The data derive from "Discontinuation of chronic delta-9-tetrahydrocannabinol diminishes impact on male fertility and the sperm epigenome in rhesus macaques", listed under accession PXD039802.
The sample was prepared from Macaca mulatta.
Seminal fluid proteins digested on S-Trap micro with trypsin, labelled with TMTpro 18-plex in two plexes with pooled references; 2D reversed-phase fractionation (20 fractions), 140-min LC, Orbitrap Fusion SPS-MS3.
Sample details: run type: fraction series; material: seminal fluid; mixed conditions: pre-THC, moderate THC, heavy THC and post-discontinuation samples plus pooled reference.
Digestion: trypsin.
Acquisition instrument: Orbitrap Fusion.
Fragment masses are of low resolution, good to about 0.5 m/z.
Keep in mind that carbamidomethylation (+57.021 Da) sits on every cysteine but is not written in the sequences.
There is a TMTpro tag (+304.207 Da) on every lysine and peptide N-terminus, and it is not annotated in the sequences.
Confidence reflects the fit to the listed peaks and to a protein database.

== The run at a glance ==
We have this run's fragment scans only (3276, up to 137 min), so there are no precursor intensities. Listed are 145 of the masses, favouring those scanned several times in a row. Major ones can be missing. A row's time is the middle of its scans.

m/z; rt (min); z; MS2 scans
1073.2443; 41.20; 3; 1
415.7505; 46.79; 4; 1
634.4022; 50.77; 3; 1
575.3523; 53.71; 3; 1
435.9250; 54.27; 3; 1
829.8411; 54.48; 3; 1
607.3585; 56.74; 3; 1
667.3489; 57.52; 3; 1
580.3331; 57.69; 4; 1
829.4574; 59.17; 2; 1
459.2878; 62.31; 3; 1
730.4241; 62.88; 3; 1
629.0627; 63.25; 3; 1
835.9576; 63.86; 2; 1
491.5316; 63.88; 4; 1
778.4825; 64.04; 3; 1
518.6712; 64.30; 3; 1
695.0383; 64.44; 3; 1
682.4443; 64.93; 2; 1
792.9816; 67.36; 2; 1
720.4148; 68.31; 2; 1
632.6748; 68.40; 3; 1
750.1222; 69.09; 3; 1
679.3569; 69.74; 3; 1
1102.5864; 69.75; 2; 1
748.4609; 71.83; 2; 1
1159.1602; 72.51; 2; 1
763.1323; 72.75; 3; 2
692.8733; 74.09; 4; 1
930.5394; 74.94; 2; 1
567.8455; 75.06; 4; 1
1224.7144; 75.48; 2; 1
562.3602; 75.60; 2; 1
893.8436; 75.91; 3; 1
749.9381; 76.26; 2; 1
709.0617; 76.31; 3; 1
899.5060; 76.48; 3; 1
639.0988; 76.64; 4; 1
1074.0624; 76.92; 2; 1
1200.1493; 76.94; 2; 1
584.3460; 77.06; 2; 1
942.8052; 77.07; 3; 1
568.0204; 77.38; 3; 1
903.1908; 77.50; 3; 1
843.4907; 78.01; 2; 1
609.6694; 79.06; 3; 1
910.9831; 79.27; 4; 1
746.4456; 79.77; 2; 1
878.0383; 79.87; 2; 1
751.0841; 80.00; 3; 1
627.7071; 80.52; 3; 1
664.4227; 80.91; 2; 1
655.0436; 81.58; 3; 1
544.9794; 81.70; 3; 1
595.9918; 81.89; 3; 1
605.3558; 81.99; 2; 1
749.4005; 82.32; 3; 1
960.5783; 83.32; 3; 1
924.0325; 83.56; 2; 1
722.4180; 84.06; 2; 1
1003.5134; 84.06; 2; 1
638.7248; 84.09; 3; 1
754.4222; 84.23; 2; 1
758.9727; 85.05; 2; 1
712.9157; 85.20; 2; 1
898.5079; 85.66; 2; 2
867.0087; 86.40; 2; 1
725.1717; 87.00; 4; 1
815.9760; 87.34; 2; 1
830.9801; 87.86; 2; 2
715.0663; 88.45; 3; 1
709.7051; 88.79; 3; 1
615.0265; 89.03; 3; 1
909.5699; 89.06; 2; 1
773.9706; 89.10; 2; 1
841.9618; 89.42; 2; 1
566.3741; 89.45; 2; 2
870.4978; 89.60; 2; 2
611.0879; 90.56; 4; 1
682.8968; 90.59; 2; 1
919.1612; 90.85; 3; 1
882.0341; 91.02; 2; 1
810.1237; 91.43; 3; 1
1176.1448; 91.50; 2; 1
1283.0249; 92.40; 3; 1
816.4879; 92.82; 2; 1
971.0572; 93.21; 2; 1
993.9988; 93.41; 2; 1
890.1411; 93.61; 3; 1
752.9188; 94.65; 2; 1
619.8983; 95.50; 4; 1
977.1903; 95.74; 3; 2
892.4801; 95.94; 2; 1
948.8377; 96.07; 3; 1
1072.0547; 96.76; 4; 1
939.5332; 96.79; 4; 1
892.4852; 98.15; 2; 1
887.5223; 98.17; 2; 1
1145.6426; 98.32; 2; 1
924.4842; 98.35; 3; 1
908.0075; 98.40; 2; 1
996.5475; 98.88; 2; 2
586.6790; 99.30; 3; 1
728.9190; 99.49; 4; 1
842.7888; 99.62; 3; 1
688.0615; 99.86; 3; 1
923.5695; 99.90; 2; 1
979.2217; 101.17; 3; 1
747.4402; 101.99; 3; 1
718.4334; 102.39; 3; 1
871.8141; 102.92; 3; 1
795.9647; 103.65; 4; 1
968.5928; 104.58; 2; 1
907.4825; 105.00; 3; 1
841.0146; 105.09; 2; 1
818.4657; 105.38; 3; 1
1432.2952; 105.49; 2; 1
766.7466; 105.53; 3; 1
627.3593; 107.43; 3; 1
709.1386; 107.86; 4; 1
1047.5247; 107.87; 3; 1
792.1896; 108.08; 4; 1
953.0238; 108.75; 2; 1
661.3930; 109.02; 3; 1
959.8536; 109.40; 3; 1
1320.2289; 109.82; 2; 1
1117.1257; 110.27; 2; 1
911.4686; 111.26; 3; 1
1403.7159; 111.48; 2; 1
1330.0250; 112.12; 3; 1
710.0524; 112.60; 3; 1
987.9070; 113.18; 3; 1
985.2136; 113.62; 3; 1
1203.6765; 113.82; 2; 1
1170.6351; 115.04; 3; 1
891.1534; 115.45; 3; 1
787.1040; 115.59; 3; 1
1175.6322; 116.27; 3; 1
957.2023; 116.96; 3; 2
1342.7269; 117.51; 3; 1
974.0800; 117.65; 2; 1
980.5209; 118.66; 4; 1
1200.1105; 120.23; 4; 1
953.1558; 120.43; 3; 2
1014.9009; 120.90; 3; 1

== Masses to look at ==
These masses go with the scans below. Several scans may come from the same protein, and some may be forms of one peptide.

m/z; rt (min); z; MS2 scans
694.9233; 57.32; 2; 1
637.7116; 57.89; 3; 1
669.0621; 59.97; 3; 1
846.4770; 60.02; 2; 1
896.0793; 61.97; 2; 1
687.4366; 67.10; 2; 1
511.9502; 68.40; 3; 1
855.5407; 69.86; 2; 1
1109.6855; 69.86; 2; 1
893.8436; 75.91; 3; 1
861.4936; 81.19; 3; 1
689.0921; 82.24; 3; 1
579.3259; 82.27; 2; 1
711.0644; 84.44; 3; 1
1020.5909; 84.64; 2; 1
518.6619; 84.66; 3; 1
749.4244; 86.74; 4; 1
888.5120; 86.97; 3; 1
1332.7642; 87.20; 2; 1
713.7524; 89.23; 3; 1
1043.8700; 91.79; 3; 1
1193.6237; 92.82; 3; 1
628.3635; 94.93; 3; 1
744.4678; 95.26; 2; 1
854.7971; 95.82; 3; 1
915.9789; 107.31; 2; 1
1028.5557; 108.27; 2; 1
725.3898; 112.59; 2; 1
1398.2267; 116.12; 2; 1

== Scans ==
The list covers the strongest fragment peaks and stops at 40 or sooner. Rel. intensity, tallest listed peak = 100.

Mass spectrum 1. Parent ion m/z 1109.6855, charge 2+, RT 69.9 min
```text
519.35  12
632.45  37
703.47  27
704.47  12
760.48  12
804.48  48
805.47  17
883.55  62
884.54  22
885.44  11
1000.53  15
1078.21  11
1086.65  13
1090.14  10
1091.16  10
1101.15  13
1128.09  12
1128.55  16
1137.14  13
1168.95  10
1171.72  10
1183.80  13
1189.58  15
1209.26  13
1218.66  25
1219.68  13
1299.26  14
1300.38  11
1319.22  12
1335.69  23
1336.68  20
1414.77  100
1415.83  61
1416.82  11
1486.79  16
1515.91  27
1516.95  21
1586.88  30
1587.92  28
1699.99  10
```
Call: TLIATPVGYDKK
Confidence: 99%
Source protein: Beta-microseminoprotein (MSMB, P25142)
Peak assignments: b2 (519.35); b3 (632.45); b4 (703.47); b4 isotope (704.47); b5 (804.48); b5 isotope (805.47); y2 (883.55); y2 isotope (884.54); b7 (1000.53); y5 (1218.66); y5 isotope (1219.68); b10 (1335.69); b10 isotope (1336.68); y7 (1414.77); y7 isotope (1415.83); y8 (1515.91); y8 isotope (1516.95); y9 (1586.88); y9 isotope (1587.92); y10 (1699.99)

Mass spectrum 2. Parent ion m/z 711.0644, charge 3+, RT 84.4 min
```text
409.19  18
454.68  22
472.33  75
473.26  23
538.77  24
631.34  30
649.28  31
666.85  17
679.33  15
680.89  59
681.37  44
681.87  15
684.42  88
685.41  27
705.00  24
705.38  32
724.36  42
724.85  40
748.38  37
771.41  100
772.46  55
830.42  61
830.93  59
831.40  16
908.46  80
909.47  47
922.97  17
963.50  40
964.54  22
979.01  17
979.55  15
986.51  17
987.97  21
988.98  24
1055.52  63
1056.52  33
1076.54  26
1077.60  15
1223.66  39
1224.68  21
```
Call: GVTSVSQIFHSPDLAIR
Confidence: 99%
Source protein: Plasma protease C1 inhibitor (SERPING1, F7F4G6)
Peak assignments: y8 2+ (454.68); y4 (472.33); y4 isotope (473.26); b8 2+ (538.77); b4-H2O (631.34); b4 or y11 2+ (649.28); b10 2+ (680.89); y6 (684.42); y6 isotope (685.41); prec-H2O 3+ (705.38); b11 2+ (724.36); b5 (748.38); y7 (771.41); y7 isotope (772.46); b13 2+ (830.42); y8 (908.46); y8 isotope (909.47); b15 2+ (922.97); b7 (963.50); b7 isotope (964.54); b16 2+ (979.01); y9 (1055.52); y9 isotope (1056.52); b8 (1076.54); b8 isotope (1077.60); b9 (1223.66); b9 isotope (1224.68)

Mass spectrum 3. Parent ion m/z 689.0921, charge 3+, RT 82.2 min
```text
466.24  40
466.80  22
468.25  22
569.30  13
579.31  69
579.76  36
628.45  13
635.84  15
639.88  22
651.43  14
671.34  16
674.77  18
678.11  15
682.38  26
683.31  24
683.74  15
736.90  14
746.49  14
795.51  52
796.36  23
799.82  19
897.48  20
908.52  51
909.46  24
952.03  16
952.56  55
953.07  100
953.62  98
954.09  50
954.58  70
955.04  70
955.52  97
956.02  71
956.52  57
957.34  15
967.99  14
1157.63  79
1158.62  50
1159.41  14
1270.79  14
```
Call: YTIIIPENLKPR
Confidence: 99%
Source protein: Cytoplasmic aconitate hydratase (EGK_07631, G7NFP3)
Peak assignments: y5 2+ (466.24); b1 (468.25); b2 (569.30); y7 2+ (579.31); y8 2+ (635.84); b3 (682.38); b4 (795.51); b4 isotope (796.36); y11 2+ (799.82); b10 2+ (897.48); b5 (908.52); b5 isotope (909.46); y7 (1157.63); y7 isotope (1158.62); y8 (1270.79)

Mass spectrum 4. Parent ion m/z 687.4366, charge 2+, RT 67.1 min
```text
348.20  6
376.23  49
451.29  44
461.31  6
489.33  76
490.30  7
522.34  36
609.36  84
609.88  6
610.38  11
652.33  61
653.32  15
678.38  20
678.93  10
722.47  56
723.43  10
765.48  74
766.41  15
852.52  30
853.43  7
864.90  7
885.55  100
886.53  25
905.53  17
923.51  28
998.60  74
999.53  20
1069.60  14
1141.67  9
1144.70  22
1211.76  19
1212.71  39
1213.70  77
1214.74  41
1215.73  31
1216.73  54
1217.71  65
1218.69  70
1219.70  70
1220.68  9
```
Call: AIYLSAK
Confidence: 99%
Source protein: Plasma protease C1 inhibitor (SERPING1, F7F4G6)
Peak assignments: a1 (348.20); b1 (376.23); y1 (451.29); a2 (461.31); b2 (489.33); b2 isotope (490.30); y2 (522.34); y3 (609.36); b3 (652.33); b3 isotope (653.32); prec-H2O 2+ (678.38); y4 (722.47); y4 isotope (723.43); b4 (765.48); b4 isotope (766.41); b5 (852.52); b5 isotope (853.43); y5 (885.55); y5 isotope (886.53); b6-H2O (905.53); b6 (923.51); y6 (998.60); y6 isotope (999.53)

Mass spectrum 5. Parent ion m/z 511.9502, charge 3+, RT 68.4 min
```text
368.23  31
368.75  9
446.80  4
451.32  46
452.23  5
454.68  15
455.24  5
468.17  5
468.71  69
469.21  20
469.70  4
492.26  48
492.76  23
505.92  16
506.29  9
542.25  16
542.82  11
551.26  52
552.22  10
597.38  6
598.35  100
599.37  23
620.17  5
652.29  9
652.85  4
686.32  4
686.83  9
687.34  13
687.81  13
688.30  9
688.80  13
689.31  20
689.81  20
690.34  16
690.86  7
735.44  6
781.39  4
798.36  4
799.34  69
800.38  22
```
Call: MDTFHFK
Confidence: 99%
Source protein: Plasma protease C1 inhibitor (SERPING1, F7F4G6)
Peak assignments: y3 2+ (368.23); y1 (451.32); y1 isotope (452.23); b5 2+ (468.71); y5 2+ (492.26); prec-H2O 3+ (505.92); b6 2+ (542.25); b2 (551.26); b2 isotope (552.22); y2 (598.35); y2 isotope (599.37); b3 (652.29); y3 (735.44); b4-H2O (781.39); b4 (799.34); b4 isotope (800.38)

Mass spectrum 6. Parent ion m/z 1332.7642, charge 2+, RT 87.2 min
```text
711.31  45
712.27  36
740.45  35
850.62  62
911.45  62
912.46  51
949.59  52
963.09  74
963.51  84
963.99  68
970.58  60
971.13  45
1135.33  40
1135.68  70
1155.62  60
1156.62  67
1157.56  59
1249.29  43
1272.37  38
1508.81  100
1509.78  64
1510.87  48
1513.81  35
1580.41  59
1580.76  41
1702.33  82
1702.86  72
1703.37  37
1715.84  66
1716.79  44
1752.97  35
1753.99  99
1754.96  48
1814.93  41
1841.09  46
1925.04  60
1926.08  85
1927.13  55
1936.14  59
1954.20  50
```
Call: IKVTTNQ[Deamidated]DMLSIMEK
Confidence: 50%
Other candidates: IKVTTN[Deamidated]QDMLSIMEK (confidence 35%)
Source protein: Plasma protease C1 inhibitor (SERPING1, F7F4G6)
Peak assignments (first sequence): y3 (711.31); b2 (850.62); y5 (911.45); b3 (949.59); y7 (1155.62); y10 (1513.81); y12 (1715.84); y12 isotope (1716.79); b10 (1753.99); b10 isotope (1754.96); y13 (1814.93); b11 (1841.09); b12-H2O (1936.14); b12 (1954.20)

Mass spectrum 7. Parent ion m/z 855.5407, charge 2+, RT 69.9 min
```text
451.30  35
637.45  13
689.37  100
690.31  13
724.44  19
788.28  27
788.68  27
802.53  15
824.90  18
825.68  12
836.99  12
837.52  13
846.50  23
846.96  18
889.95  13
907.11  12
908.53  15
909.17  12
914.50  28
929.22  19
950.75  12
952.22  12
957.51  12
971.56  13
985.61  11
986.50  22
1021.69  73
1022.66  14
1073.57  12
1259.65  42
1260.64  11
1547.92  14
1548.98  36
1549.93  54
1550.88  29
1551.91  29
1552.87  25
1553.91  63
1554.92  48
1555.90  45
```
Call: RIDIALSSVK
Confidence: 99%
Source protein: Galectin-3-binding protein (LGALS3BP, A0A5F8ARF6)
Peak assignments: y1 (451.30); y3 (637.45); b3 (689.37); b3 isotope (690.31); y4 (724.44); b4 (802.53); y5 (837.52); prec-H2O 2+ (846.50); y6 (908.53); b6 (986.50); y7 (1021.69); y7 isotope (1022.66); b7 (1073.57); b9 (1259.65); b9 isotope (1260.64)

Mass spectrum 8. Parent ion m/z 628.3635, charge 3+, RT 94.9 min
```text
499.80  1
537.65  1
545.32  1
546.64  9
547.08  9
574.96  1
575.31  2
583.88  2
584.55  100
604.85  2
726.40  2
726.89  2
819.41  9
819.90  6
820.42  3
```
Call: KTCPIDQWIL picked at isotope +1
Confidence: 85%
Other candidates: other (confidence 15%)
Source protein: Beta-microseminoprotein (MSMB, P25142)
Peak assignments: b7 2+ (726.40); b8 2+ (819.41)

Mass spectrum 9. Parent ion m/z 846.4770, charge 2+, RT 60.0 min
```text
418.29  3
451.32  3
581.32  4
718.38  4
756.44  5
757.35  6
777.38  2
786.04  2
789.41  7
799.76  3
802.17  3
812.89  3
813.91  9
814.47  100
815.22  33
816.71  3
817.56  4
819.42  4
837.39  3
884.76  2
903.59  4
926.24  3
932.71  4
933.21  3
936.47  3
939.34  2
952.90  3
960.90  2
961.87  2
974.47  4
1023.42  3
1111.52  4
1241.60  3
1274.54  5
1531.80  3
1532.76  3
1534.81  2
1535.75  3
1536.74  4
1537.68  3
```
Call: LYHAFSAM[Oxidation]K
Confidence: 99%
Source protein: Plasma protease C1 inhibitor (SERPING1, F7F4G6)
Peak assignments: b1 (418.29); y1 (451.32); b3 (718.38); y4 (756.44); b4 (789.41); prec-H2O 2+ (837.39); y5 (903.59); b5 (936.47); y6 (974.47); b6 (1023.42); y7 (1111.52); b8 (1241.60); y8 (1274.54)

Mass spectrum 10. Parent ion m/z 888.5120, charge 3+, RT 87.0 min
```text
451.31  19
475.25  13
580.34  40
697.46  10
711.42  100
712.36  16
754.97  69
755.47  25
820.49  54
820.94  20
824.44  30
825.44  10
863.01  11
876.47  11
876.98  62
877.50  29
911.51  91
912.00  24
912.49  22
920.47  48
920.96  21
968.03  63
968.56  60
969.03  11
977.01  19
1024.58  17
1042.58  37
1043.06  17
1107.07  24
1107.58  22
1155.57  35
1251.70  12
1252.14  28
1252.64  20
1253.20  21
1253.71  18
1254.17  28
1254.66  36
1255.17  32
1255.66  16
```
Call: IKVTTNQDMLSIMEK
Confidence: 99%
Source protein: Plasma protease C1 inhibitor (SERPING1, F7F4G6)
Peak assignments: y1 (451.31); b3 2+ (475.25); y2 (580.34); b7 2+ (697.46); y3 (711.42); y3 isotope (712.36); b8 2+ (754.97); b9 2+ (820.49); y4 (824.44); y4 isotope (825.44); b10 2+ (876.98); y5 (911.51); b11-NH3 2+ or b11-H2O 2+ (912.00); b11 2+ (920.47); b12-H2O 2+ (968.03); b12 2+ (977.01); y6 (1024.58); b13 2+ (1042.58); b14 2+ (1107.07); y7 (1155.57); y8-H2O (1252.64)

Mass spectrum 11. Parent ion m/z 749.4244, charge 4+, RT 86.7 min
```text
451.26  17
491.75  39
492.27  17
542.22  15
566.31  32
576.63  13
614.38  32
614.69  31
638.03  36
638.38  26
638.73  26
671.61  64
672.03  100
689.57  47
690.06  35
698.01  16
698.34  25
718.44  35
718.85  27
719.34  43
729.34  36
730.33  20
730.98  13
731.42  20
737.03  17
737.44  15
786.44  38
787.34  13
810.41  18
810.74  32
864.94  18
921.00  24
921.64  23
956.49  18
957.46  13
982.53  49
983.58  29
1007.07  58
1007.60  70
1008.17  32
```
Call: KTEIICCTLIATPVGYDK
Confidence: 99%
Source protein: Beta-microseminoprotein (MSMB, P25142)
Peak assignments: y1 (451.26); y6 2+ (491.75); y2 (566.31); y3 (729.34); y3 isotope (730.33); b1 (737.44); y4 (786.44); y4 isotope (787.34); a2 (810.41); b9 2+ (864.94); b10 2+ (921.00); b11 2+ (956.49); y6 (982.53); y6 isotope (983.58); b12 2+ (1007.07)

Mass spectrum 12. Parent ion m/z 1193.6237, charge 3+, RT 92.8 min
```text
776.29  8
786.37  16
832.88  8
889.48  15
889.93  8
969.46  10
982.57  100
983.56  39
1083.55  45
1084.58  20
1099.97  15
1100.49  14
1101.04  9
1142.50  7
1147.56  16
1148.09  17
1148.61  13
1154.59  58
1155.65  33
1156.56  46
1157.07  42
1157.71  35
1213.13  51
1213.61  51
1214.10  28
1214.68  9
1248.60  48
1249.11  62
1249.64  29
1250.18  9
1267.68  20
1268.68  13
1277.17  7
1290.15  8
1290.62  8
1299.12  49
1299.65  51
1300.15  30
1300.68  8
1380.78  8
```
Compared with scan 11, this peptide measures about 584.18 Da heavier. The peaks in common include scan 11's y4 and y6. Moved by the same mass, divided by the ion's charge: scan 11's b9 2+ to 1156.56 (b13 2+ here), b12 2+ to 1299.65 (b16 2+ here).
Call: CTCYKTEIICCTLIATPVGYDK
Confidence: 90%
Source protein: Beta-microseminoprotein (MSMB, P25142)
Peak assignments: b7 2+ (776.29); y4 (786.37); b8 2+ (832.88); b9 2+ (889.93); b10 2+ (969.46); y6 (982.57); y6 isotope (983.56); y7 (1083.55); y7 isotope (1084.58); b12 2+ (1099.97); b13-H2O 2+ (1147.56); y8 (1154.59); y8 isotope (1155.65); b13 2+ (1156.56); b14 2+ (1213.61); b15 2+ (1249.11); y9 (1267.68); y9 isotope (1268.68); b16-H2O 2+ (1290.15); b16 2+ (1299.65); y10 (1380.78)

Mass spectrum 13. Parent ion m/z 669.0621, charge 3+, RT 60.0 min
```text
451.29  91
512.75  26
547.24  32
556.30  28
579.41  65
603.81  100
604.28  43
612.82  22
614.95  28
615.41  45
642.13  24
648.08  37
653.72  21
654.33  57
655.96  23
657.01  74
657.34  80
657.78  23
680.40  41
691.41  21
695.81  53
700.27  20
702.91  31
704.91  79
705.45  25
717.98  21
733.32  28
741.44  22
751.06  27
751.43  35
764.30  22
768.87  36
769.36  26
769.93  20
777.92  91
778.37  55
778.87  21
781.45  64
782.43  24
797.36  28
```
Call: NHNAVLASLTTQK
Confidence: 95%
Source protein: Attractin (ATRN, F6X837)
Peak assignments: y1 (451.29); b7 2+ (512.75); b2 or b8 2+ (556.30); y2 (579.41); b9 2+ (612.82); y3 (680.40); b4 (741.44); b12 2+ (777.92); y4 (781.45); y4 isotope (782.43)

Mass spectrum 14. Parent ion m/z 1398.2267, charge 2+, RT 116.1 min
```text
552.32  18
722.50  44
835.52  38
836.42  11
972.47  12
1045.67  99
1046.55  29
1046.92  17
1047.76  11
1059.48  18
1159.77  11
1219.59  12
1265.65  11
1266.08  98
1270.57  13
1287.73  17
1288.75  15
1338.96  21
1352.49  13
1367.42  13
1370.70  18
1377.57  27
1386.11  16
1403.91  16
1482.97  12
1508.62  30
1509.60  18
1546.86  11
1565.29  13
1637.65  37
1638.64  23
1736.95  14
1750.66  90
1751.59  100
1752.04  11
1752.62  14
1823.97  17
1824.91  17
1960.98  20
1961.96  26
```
Call: WNYGFSCSSDELPILGLTK
Confidence: 99%
Source protein: Galectin-3-binding protein (LGALS3BP, A0A5F8ARF6)
Peak assignments: y2 (552.32); y4 (722.50); y5 (835.52); y5 isotope (836.42); b5 (972.47); y7 (1045.67); y7 isotope (1046.55); b6 (1059.48); b7 (1219.59); y9 (1287.73); y9 isotope (1288.75); b10 (1508.62); b10 isotope (1509.60); b11 (1637.65); b11 isotope (1638.64); y13 (1736.95); b12 (1750.66); b12 isotope (1751.59); y14 (1823.97); y14 isotope (1824.91); b14 (1960.98); b14 isotope (1961.96)

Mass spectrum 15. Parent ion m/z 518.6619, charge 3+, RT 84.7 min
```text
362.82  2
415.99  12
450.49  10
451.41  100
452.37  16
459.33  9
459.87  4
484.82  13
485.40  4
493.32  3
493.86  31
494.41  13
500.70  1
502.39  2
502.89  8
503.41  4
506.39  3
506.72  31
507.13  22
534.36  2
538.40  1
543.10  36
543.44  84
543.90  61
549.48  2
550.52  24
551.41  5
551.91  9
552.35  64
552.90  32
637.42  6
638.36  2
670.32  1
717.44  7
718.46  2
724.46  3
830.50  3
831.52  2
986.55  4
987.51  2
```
Relative to scan 7, the neutral mass is about 156.10 Da lighter. The peaks in common include scan 7's y1, y3 and y4. Moved by the same mass: that scan's b6 to 830.50 (b5 here).
Call: IDIALSSVK
Confidence: 99%
Source protein: Galectin-3-binding protein (LGALS3BP, A0A5F8ARF6)
Peak assignments: y4 2+ (362.82); b5 2+ (415.99); b6-H2O 2+ (450.49); y1 (451.41); y1 isotope (452.37); b6 2+ (459.33); b7-H2O 2+ (493.86); b8-H2O 2+ (543.44); y2 (550.52); y2 isotope (551.41); b8 2+ (552.35); y3 (637.42); y3 isotope (638.36); b4 (717.44); b4 isotope (718.46); y4 (724.46); b5 (830.50); b5 isotope (831.52); b7-H2O (986.55); b7-H2O isotope (987.51)

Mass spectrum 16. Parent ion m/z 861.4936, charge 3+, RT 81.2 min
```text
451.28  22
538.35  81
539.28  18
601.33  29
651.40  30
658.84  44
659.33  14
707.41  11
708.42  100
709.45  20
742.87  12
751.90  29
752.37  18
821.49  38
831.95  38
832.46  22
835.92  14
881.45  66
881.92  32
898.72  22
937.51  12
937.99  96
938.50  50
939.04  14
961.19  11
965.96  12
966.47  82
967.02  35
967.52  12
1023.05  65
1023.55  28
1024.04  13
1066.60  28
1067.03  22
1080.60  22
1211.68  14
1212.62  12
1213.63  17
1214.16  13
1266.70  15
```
Call: KFTTDDSVCVLGISK
Confidence: 99%
Source protein: ATP-dependent 6-phosphofructokinase (PFKP, H9FVT1)
Peak assignments: y1 (451.28); y2 (538.35); y2 isotope (539.28); b5 2+ (601.33); y3 (651.40); b6 2+ (658.84); y4 (708.42); b8-H2O 2+ (742.87); b8 2+ (751.90); y5 (821.49); b9 2+ (831.95); b10 2+ (881.45); b11 2+ (937.99); b12 2+ (966.47); b13 2+ (1023.05); b14 2+ (1066.60); y7 (1080.60); y9 (1266.70)

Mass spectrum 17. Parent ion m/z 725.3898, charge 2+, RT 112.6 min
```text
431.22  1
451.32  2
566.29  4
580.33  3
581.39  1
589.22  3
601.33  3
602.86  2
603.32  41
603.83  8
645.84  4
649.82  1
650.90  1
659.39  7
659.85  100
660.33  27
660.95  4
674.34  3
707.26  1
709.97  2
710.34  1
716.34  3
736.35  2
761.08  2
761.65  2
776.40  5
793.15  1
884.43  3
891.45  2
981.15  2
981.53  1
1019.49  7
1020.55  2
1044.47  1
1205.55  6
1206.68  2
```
Call: TCPIDQWIL
Confidence: 90%
Source protein: Beta-microseminoprotein (MSMB, P25142)
Peak assignments: y3 (431.22); b2 (566.29); y5 (674.34); prec-H2O 2+ (716.34); b4 (776.40); y7 (884.43); b5 (891.45); b6 (1019.49); b6 isotope (1020.55); b7 (1205.55); b7 isotope (1206.68)

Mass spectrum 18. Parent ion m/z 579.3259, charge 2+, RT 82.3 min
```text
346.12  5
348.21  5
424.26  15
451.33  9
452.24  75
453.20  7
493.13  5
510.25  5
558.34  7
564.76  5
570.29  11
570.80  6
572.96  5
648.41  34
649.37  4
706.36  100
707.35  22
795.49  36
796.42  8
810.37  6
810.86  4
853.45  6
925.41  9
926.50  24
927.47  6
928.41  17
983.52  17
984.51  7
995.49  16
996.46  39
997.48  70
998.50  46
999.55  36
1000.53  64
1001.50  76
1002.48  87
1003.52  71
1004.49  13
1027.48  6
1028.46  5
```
Call: FPVFMGR
Confidence: 99%
Source protein: Plasma protease C1 inhibitor (SERPING1, F7F4G6)
Peak assignments: y3-NH3 (346.12); a1 (424.26); b1 (452.24); b1 isotope (453.20); y4-NH3 (493.13); y4 (510.25); prec-H2O 2+ (570.29); b3 (648.41); b3 isotope (649.37); y6 (706.36); y6 isotope (707.35); b4 (795.49); b4 isotope (796.42); b5 (926.50); b5 isotope (927.47); b6 (983.52); b6 isotope (984.51)

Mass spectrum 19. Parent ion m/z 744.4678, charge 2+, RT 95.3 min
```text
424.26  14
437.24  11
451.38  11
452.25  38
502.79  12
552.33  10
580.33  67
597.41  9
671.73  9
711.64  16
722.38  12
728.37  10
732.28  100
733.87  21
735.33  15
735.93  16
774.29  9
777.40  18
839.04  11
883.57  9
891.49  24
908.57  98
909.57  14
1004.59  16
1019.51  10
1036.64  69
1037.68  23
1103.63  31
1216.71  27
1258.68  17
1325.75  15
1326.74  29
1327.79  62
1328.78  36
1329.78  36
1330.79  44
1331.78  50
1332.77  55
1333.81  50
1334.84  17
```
Call: FQPTLLVLPR
Confidence: 99%
Source protein: Plasma protease C1 inhibitor (SERPING1, F7F4G6)
Peak assignments: a1 (424.26); b1 (452.25); a2 (552.33); b2 (580.33); y5 (597.41); prec-H2O 2+ (735.33); b5 (891.49); y8 (908.57); y8 isotope (909.57); b6 (1004.59); y9-NH3 (1019.51); y9 (1036.64); y9 isotope (1037.68); b7 (1103.63); b8 (1216.71)

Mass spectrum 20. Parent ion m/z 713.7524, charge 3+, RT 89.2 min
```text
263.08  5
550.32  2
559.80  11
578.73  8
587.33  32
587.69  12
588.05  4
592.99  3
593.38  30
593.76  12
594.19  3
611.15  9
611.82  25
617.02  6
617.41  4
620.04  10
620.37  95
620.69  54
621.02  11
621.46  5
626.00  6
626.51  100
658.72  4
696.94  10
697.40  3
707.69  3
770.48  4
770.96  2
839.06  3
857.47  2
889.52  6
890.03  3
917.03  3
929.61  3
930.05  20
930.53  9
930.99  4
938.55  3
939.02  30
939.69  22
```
Call: KTLQALEFHTVPF
Confidence: 50%
Other candidates: other (confidence 50%)
Source protein: Galectin-3-binding protein (LGALS3BP, A0A5F8ARF6), if the peptide is right
Peak assignments: y2 (263.08); b9 3+ (559.80); b10 3+ (593.38); b11 3+ (626.51); b7 2+ (696.94); b8 2+ (770.48); b9 2+ (839.06); b10 2+ (889.52); b11-H2O 2+ (930.05); b11 2+ (939.02)

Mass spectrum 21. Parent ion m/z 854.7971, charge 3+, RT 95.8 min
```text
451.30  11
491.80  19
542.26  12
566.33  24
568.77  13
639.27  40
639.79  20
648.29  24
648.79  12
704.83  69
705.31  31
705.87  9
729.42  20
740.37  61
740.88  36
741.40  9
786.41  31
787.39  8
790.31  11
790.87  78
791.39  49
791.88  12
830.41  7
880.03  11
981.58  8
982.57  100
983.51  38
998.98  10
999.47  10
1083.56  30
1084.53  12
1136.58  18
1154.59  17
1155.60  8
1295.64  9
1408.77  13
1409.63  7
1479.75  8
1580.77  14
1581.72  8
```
Against scan 11, the neutral mass is about 432.30 Da lighter. Shared peaks include that scan's y1, y2, y3, y4, y6 and y6 2+. Moved by the same mass, divided by the ion's charge: scan 11's b9 2+ to 648.79 (b8 2+ here), b10 2+ to 704.83 (b9 2+ here), b11 2+ to 740.37 (b10 2+ here), b12 2+ to 790.87 (b11 2+ here).
Call: TEIICCTLIATPVGYDK
Confidence: 99%
Source protein: Beta-microseminoprotein (MSMB, P25142)
Peak assignments: y1 (451.30); y6 2+ (491.80); y7 2+ (542.26); y2 (566.33); y8-H2O 2+ (568.77); b8-H2O 2+ (639.27); b8 2+ (648.79); b9 2+ (704.83); y3 (729.42); b10 2+ (740.37); y4 (786.41); y4 isotope (787.39); b11 2+ (790.87); b12-H2O 2+ (830.41); b13-H2O 2+ (880.03); y6 (982.57); y6 isotope (983.51); b15 2+ (998.98); y7 (1083.56); y7 isotope (1084.53); y8-H2O (1136.58); y8 (1154.59); y8 isotope (1155.60); b8 (1295.64); b9 (1408.77); b9 isotope (1409.63); b10 (1479.75); b11 (1580.77); b11 isotope (1581.72)

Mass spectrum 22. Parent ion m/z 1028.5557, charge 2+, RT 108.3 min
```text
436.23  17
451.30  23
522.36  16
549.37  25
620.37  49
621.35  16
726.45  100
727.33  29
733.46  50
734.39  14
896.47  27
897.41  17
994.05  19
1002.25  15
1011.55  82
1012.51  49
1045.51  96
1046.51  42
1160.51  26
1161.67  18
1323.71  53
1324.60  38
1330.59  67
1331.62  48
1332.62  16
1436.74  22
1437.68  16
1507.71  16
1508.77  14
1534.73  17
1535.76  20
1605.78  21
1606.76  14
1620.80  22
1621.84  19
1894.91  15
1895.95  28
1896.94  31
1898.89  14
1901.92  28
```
Call: MLAIYDGFDGFAK
Confidence: 99%
Source protein: ATP-dependent 6-phosphofructokinase (PFKP, H9FVT1)
Peak assignments: b1 (436.23); y1 (451.30); y2 (522.36); b2 (549.37); b3 (620.37); b3 isotope (621.35); y4 (726.45); y4 isotope (727.33); b4 (733.46); b4 isotope (734.39); b5 (896.47); b5 isotope (897.41); b6 (1011.55); b6 isotope (1012.51); y7 (1045.51); y7 isotope (1046.51); y8 (1160.51); y8 isotope (1161.67); y9 (1323.71); y9 isotope (1324.60); b9 (1330.59); b9 isotope (1331.62); y10 (1436.74); y10 isotope (1437.68); y11 (1507.71); y11 isotope (1508.77); b11 (1534.73); b11 isotope (1535.76); b12 (1605.78); b12 isotope (1606.76); y12 (1620.80); y12 isotope (1621.84)

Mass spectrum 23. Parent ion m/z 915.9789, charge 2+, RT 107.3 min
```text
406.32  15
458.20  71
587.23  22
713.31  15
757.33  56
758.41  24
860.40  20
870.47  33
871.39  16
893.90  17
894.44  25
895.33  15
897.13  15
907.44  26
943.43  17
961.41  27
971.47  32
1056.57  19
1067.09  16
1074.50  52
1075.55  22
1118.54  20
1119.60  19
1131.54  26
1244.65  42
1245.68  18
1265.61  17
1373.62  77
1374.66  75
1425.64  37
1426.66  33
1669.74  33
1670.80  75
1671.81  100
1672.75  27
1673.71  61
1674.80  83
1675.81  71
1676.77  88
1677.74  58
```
Call: TCFFTIGIEPWR
Confidence: 99%
Source protein: Cystatin domain-containing protein (LOC713135, F6ZNQ2)
Peak assignments: b1 (406.32); y3 (458.20); y4 (587.23); b3 (713.31); y6 (757.33); y6 isotope (758.41); b4 (860.40); y7 (870.47); y7 isotope (871.39); b5-H2O (943.43); b5 (961.41); y8 (971.47); b6-H2O (1056.57); b6 (1074.50); b6 isotope (1075.55); y9 (1118.54); b7 (1131.54); b8 (1244.65); b8 isotope (1245.68); y10 (1265.61); b9 (1373.62); b9 isotope (1374.66); y11 (1425.64); y11 isotope (1426.66)

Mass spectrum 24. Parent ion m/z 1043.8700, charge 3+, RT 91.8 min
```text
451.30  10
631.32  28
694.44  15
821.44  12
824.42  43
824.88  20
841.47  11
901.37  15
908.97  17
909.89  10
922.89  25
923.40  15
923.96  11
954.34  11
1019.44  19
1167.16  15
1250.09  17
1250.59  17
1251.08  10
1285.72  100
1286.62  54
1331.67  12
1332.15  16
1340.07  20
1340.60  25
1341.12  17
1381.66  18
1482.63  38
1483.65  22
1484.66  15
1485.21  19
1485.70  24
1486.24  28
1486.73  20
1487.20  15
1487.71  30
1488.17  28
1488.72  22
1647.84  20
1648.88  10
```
Call: YYPYQSFQTPQHPSFLFQDK
Confidence: 99%
Source protein: Galectin-3-binding protein (LGALS3BP, A0A5F8ARF6)
Peak assignments: y1 (451.30); b2 (631.32); y3 (694.44); y11 2+ (824.42); y4 (841.47); b12 2+ (922.89); b5 (1019.44); y18 2+ (1250.09); y8 (1285.72); y8 isotope (1286.62); y19 2+ (1332.15); b19 2+ (1340.60); b8 (1381.66); b9 (1482.63); b9 isotope (1483.65); y11 (1647.84); y11 isotope (1648.88)

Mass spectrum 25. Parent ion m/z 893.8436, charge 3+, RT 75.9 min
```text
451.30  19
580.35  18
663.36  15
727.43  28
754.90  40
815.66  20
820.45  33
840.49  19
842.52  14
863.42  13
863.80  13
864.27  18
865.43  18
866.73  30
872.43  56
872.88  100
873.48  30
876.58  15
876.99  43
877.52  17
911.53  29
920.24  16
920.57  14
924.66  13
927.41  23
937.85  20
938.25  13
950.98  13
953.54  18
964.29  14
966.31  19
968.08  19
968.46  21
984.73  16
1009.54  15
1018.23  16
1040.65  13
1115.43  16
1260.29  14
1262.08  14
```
Compared with scan 10, this peptide measures about 15.99 Da heavier. Shared peaks include scan 10's b8 2+, b9 2+, b10 2+, b11 2+, y1 and y2. Moved by the same mass, divided by the ion's charge: that scan's b14 2+ to 1115.43, y3 to 727.43, y4 to 840.49, y5 to 927.41, y6 to 1040.65.
Call: IKVTTNQDMLSIM[Oxidation]EK
Confidence: 99%
Source protein: Plasma protease C1 inhibitor (SERPING1, F7F4G6)
Peak assignments: y1 (451.30); y2 (580.35); y3 (727.43); b8 2+ (754.90); y11 2+ (815.66); b9 2+ (820.45); y4 (840.49); b10 2+ (876.99); b11-H2O 2+ (911.53); b11 2+ (920.57); y5 (927.41); b12-H2O 2+ (968.08); y6 (1040.65); b14 2+ (1115.43)

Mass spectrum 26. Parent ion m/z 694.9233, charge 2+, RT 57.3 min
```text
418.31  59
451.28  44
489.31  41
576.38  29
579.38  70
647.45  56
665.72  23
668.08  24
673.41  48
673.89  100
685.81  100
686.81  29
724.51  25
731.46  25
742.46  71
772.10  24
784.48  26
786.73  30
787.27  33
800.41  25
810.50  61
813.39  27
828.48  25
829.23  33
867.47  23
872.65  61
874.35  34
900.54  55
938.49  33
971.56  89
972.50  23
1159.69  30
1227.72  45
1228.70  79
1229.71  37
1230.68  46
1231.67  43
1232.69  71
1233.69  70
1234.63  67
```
Call: LASAYGAK
Confidence: 99%
Source protein: Galectin-3-binding protein (LGALS3BP, A0A5F8ARF6)
Peak assignments: b1 (418.31); y1 (451.28); b2 (489.31); b3 (576.38); y3 (579.38); b4 (647.45); prec-H2O 2+ (685.81); y4 (742.46); b5 (810.50); y5 (813.39); b6 (867.47); y6 (900.54); b7 (938.49); y7 (971.56); y7 isotope (972.50)

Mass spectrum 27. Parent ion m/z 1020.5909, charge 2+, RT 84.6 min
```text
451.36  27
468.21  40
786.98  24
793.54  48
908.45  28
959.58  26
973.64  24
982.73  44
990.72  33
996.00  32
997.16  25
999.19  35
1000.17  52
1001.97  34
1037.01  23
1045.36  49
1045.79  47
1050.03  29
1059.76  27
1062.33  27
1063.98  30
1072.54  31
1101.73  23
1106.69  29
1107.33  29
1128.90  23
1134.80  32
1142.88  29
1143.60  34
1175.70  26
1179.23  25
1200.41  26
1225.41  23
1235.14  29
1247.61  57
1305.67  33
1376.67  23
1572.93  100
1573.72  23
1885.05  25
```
Call: YPVAHFIDQTLK
Confidence: 99%
Source protein: Plasma protease C1 inhibitor (SERPING1, F7F4G6)
Peak assignments: y1 (451.36); b1 (468.21); y11 2+ (786.98); y4 (793.54); y5 (908.45); b8 (1247.61); y8 (1305.67); y9 (1376.67); y11 (1572.93)

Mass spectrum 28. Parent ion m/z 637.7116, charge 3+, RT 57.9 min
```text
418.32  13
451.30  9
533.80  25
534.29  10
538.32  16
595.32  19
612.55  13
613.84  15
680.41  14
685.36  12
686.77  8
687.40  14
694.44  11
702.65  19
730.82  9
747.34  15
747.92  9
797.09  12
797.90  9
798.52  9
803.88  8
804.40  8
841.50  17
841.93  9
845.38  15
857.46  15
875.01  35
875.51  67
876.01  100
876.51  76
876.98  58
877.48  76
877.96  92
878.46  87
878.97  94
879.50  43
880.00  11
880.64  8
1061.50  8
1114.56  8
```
Call: LKSECFSK
Confidence: 90%
Source protein: Attractin (ATRN, F6X837)
Peak assignments: b1 (418.32); y1 (451.30); b4 2+ (533.80); y2 (538.32); b5 2+ (613.84); y3 (685.36); b6 2+ (687.40); b7 2+ (730.82); y7 2+ (747.34); y4 (845.38); y6 (1061.50)

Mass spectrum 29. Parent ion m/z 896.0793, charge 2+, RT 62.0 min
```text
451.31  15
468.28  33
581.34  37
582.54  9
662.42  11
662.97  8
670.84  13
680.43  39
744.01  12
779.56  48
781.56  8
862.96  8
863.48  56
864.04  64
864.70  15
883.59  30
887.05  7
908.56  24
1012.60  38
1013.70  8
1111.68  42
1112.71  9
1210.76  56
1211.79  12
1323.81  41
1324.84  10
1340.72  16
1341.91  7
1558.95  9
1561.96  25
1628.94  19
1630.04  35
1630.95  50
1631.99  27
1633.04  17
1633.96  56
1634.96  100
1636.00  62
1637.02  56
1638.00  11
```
Call: YIVVEKK
Confidence: 99%
Source protein: Beta-microseminoprotein (MSMB, P25142)
Peak assignments: y1 (451.31); b1 (468.28); b2 (581.34); b3-H2O (662.42); b6 2+ (670.84); b3 (680.43); b4 (779.56); y2 (883.59); prec-H2O 2+ (887.05); b5 (908.56); y3 (1012.60); y3 isotope (1013.70); y4 (1111.68); y4 isotope (1112.71); y5 (1210.76); y5 isotope (1211.79); y6 (1323.81); y6 isotope (1324.84); b6 (1340.72); b6 isotope (1341.91)

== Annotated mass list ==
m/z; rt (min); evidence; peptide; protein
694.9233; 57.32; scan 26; LASAYGAK; LGALS3BP
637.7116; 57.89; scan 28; LKSECFSK; ATRN
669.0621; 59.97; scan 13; NHNAVLASLTTQK; ATRN
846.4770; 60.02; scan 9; LYHAFSAM[Oxidation]K; SERPING1
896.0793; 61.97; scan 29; YIVVEKK; MSMB
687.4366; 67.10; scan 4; AIYLSAK; SERPING1
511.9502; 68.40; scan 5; MDTFHFK; SERPING1
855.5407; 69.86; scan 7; RIDIALSSVK; LGALS3BP
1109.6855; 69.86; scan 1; TLIATPVGYDKK; MSMB
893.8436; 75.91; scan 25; IKVTTNQDMLSIM[Oxidation]EK; SERPING1
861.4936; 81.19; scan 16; KFTTDDSVCVLGISK; PFKP
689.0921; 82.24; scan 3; YTIIIPENLKPR; Cytoplasmic aconitate hydratase (G7NFP3)
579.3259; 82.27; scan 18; FPVFMGR; SERPING1
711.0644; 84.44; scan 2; GVTSVSQIFHSPDLAIR; SERPING1
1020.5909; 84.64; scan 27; YPVAHFIDQTLK; SERPING1
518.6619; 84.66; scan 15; IDIALSSVK; LGALS3BP
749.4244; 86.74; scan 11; KTEIICCTLIATPVGYDK; MSMB
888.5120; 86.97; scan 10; IKVTTNQDMLSIMEK; SERPING1
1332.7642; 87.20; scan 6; IKVTTNQ[Deamidated]DMLSIMEK (site uncertain); SERPING1
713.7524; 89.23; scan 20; KTLQALEFHTVPF (only a guess); LGALS3BP, if the peptide is right
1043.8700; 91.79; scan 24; YYPYQSFQTPQHPSFLFQDK; LGALS3BP
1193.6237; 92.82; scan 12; CTCYKTEIICCTLIATPVGYDK; MSMB
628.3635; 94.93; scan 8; KTCPIDQWIL picked at isotope +1; MSMB
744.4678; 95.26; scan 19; FQPTLLVLPR; SERPING1
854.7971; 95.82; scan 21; TEIICCTLIATPVGYDK; MSMB
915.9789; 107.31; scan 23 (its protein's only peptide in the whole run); TCFFTIGIEPWR; Cystatin domain-containing protein (F6ZNQ2) (rests on one peptide)
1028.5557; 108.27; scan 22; MLAIYDGFDGFAK; PFKP
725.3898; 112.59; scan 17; TCPIDQWIL; MSMB
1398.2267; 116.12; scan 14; WNYGFSCSSDELPILGLTK; LGALS3BP

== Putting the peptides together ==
- Scans 1, 8, 11, 12, 17, 21 and 29: 7 peptides of Beta-microseminoprotein (MSMB, P25142). These scans cover residues 60-82, 95-101 and 105-114 of its 114 residues.
- Scans 2, 4, 5, 6, 9, 10, 18, 19, 25 and 27: 8 peptides of Plasma protease C1 inhibitor (SERPING1, F7F4G6). These scans cover residues 280-288, 344-360, 419-425, 437-443, 457-468, 518-542 and 615-621 of its 627 residues.
- Scans 7, 14, 15, 24 and 26: 5 peptides of Galectin-3-binding protein (LGALS3BP, A0A5F8ARF6). These scans cover residues 243-252, 257-264, 481-500 and 516-534 of its 611 residues. Scan 20 may belong here too.
- Scans 13 and 28: 2 peptides of Attractin (ATRN, F6X837). These scans cover residues 690-697 and 819-831 of its 1430 residues.
- Scans 16 and 22: 2 peptides of ATP-dependent 6-phosphofructokinase (PFKP, H9FVT1). These scans cover residues 443-455 and 710-724 of its 784 residues.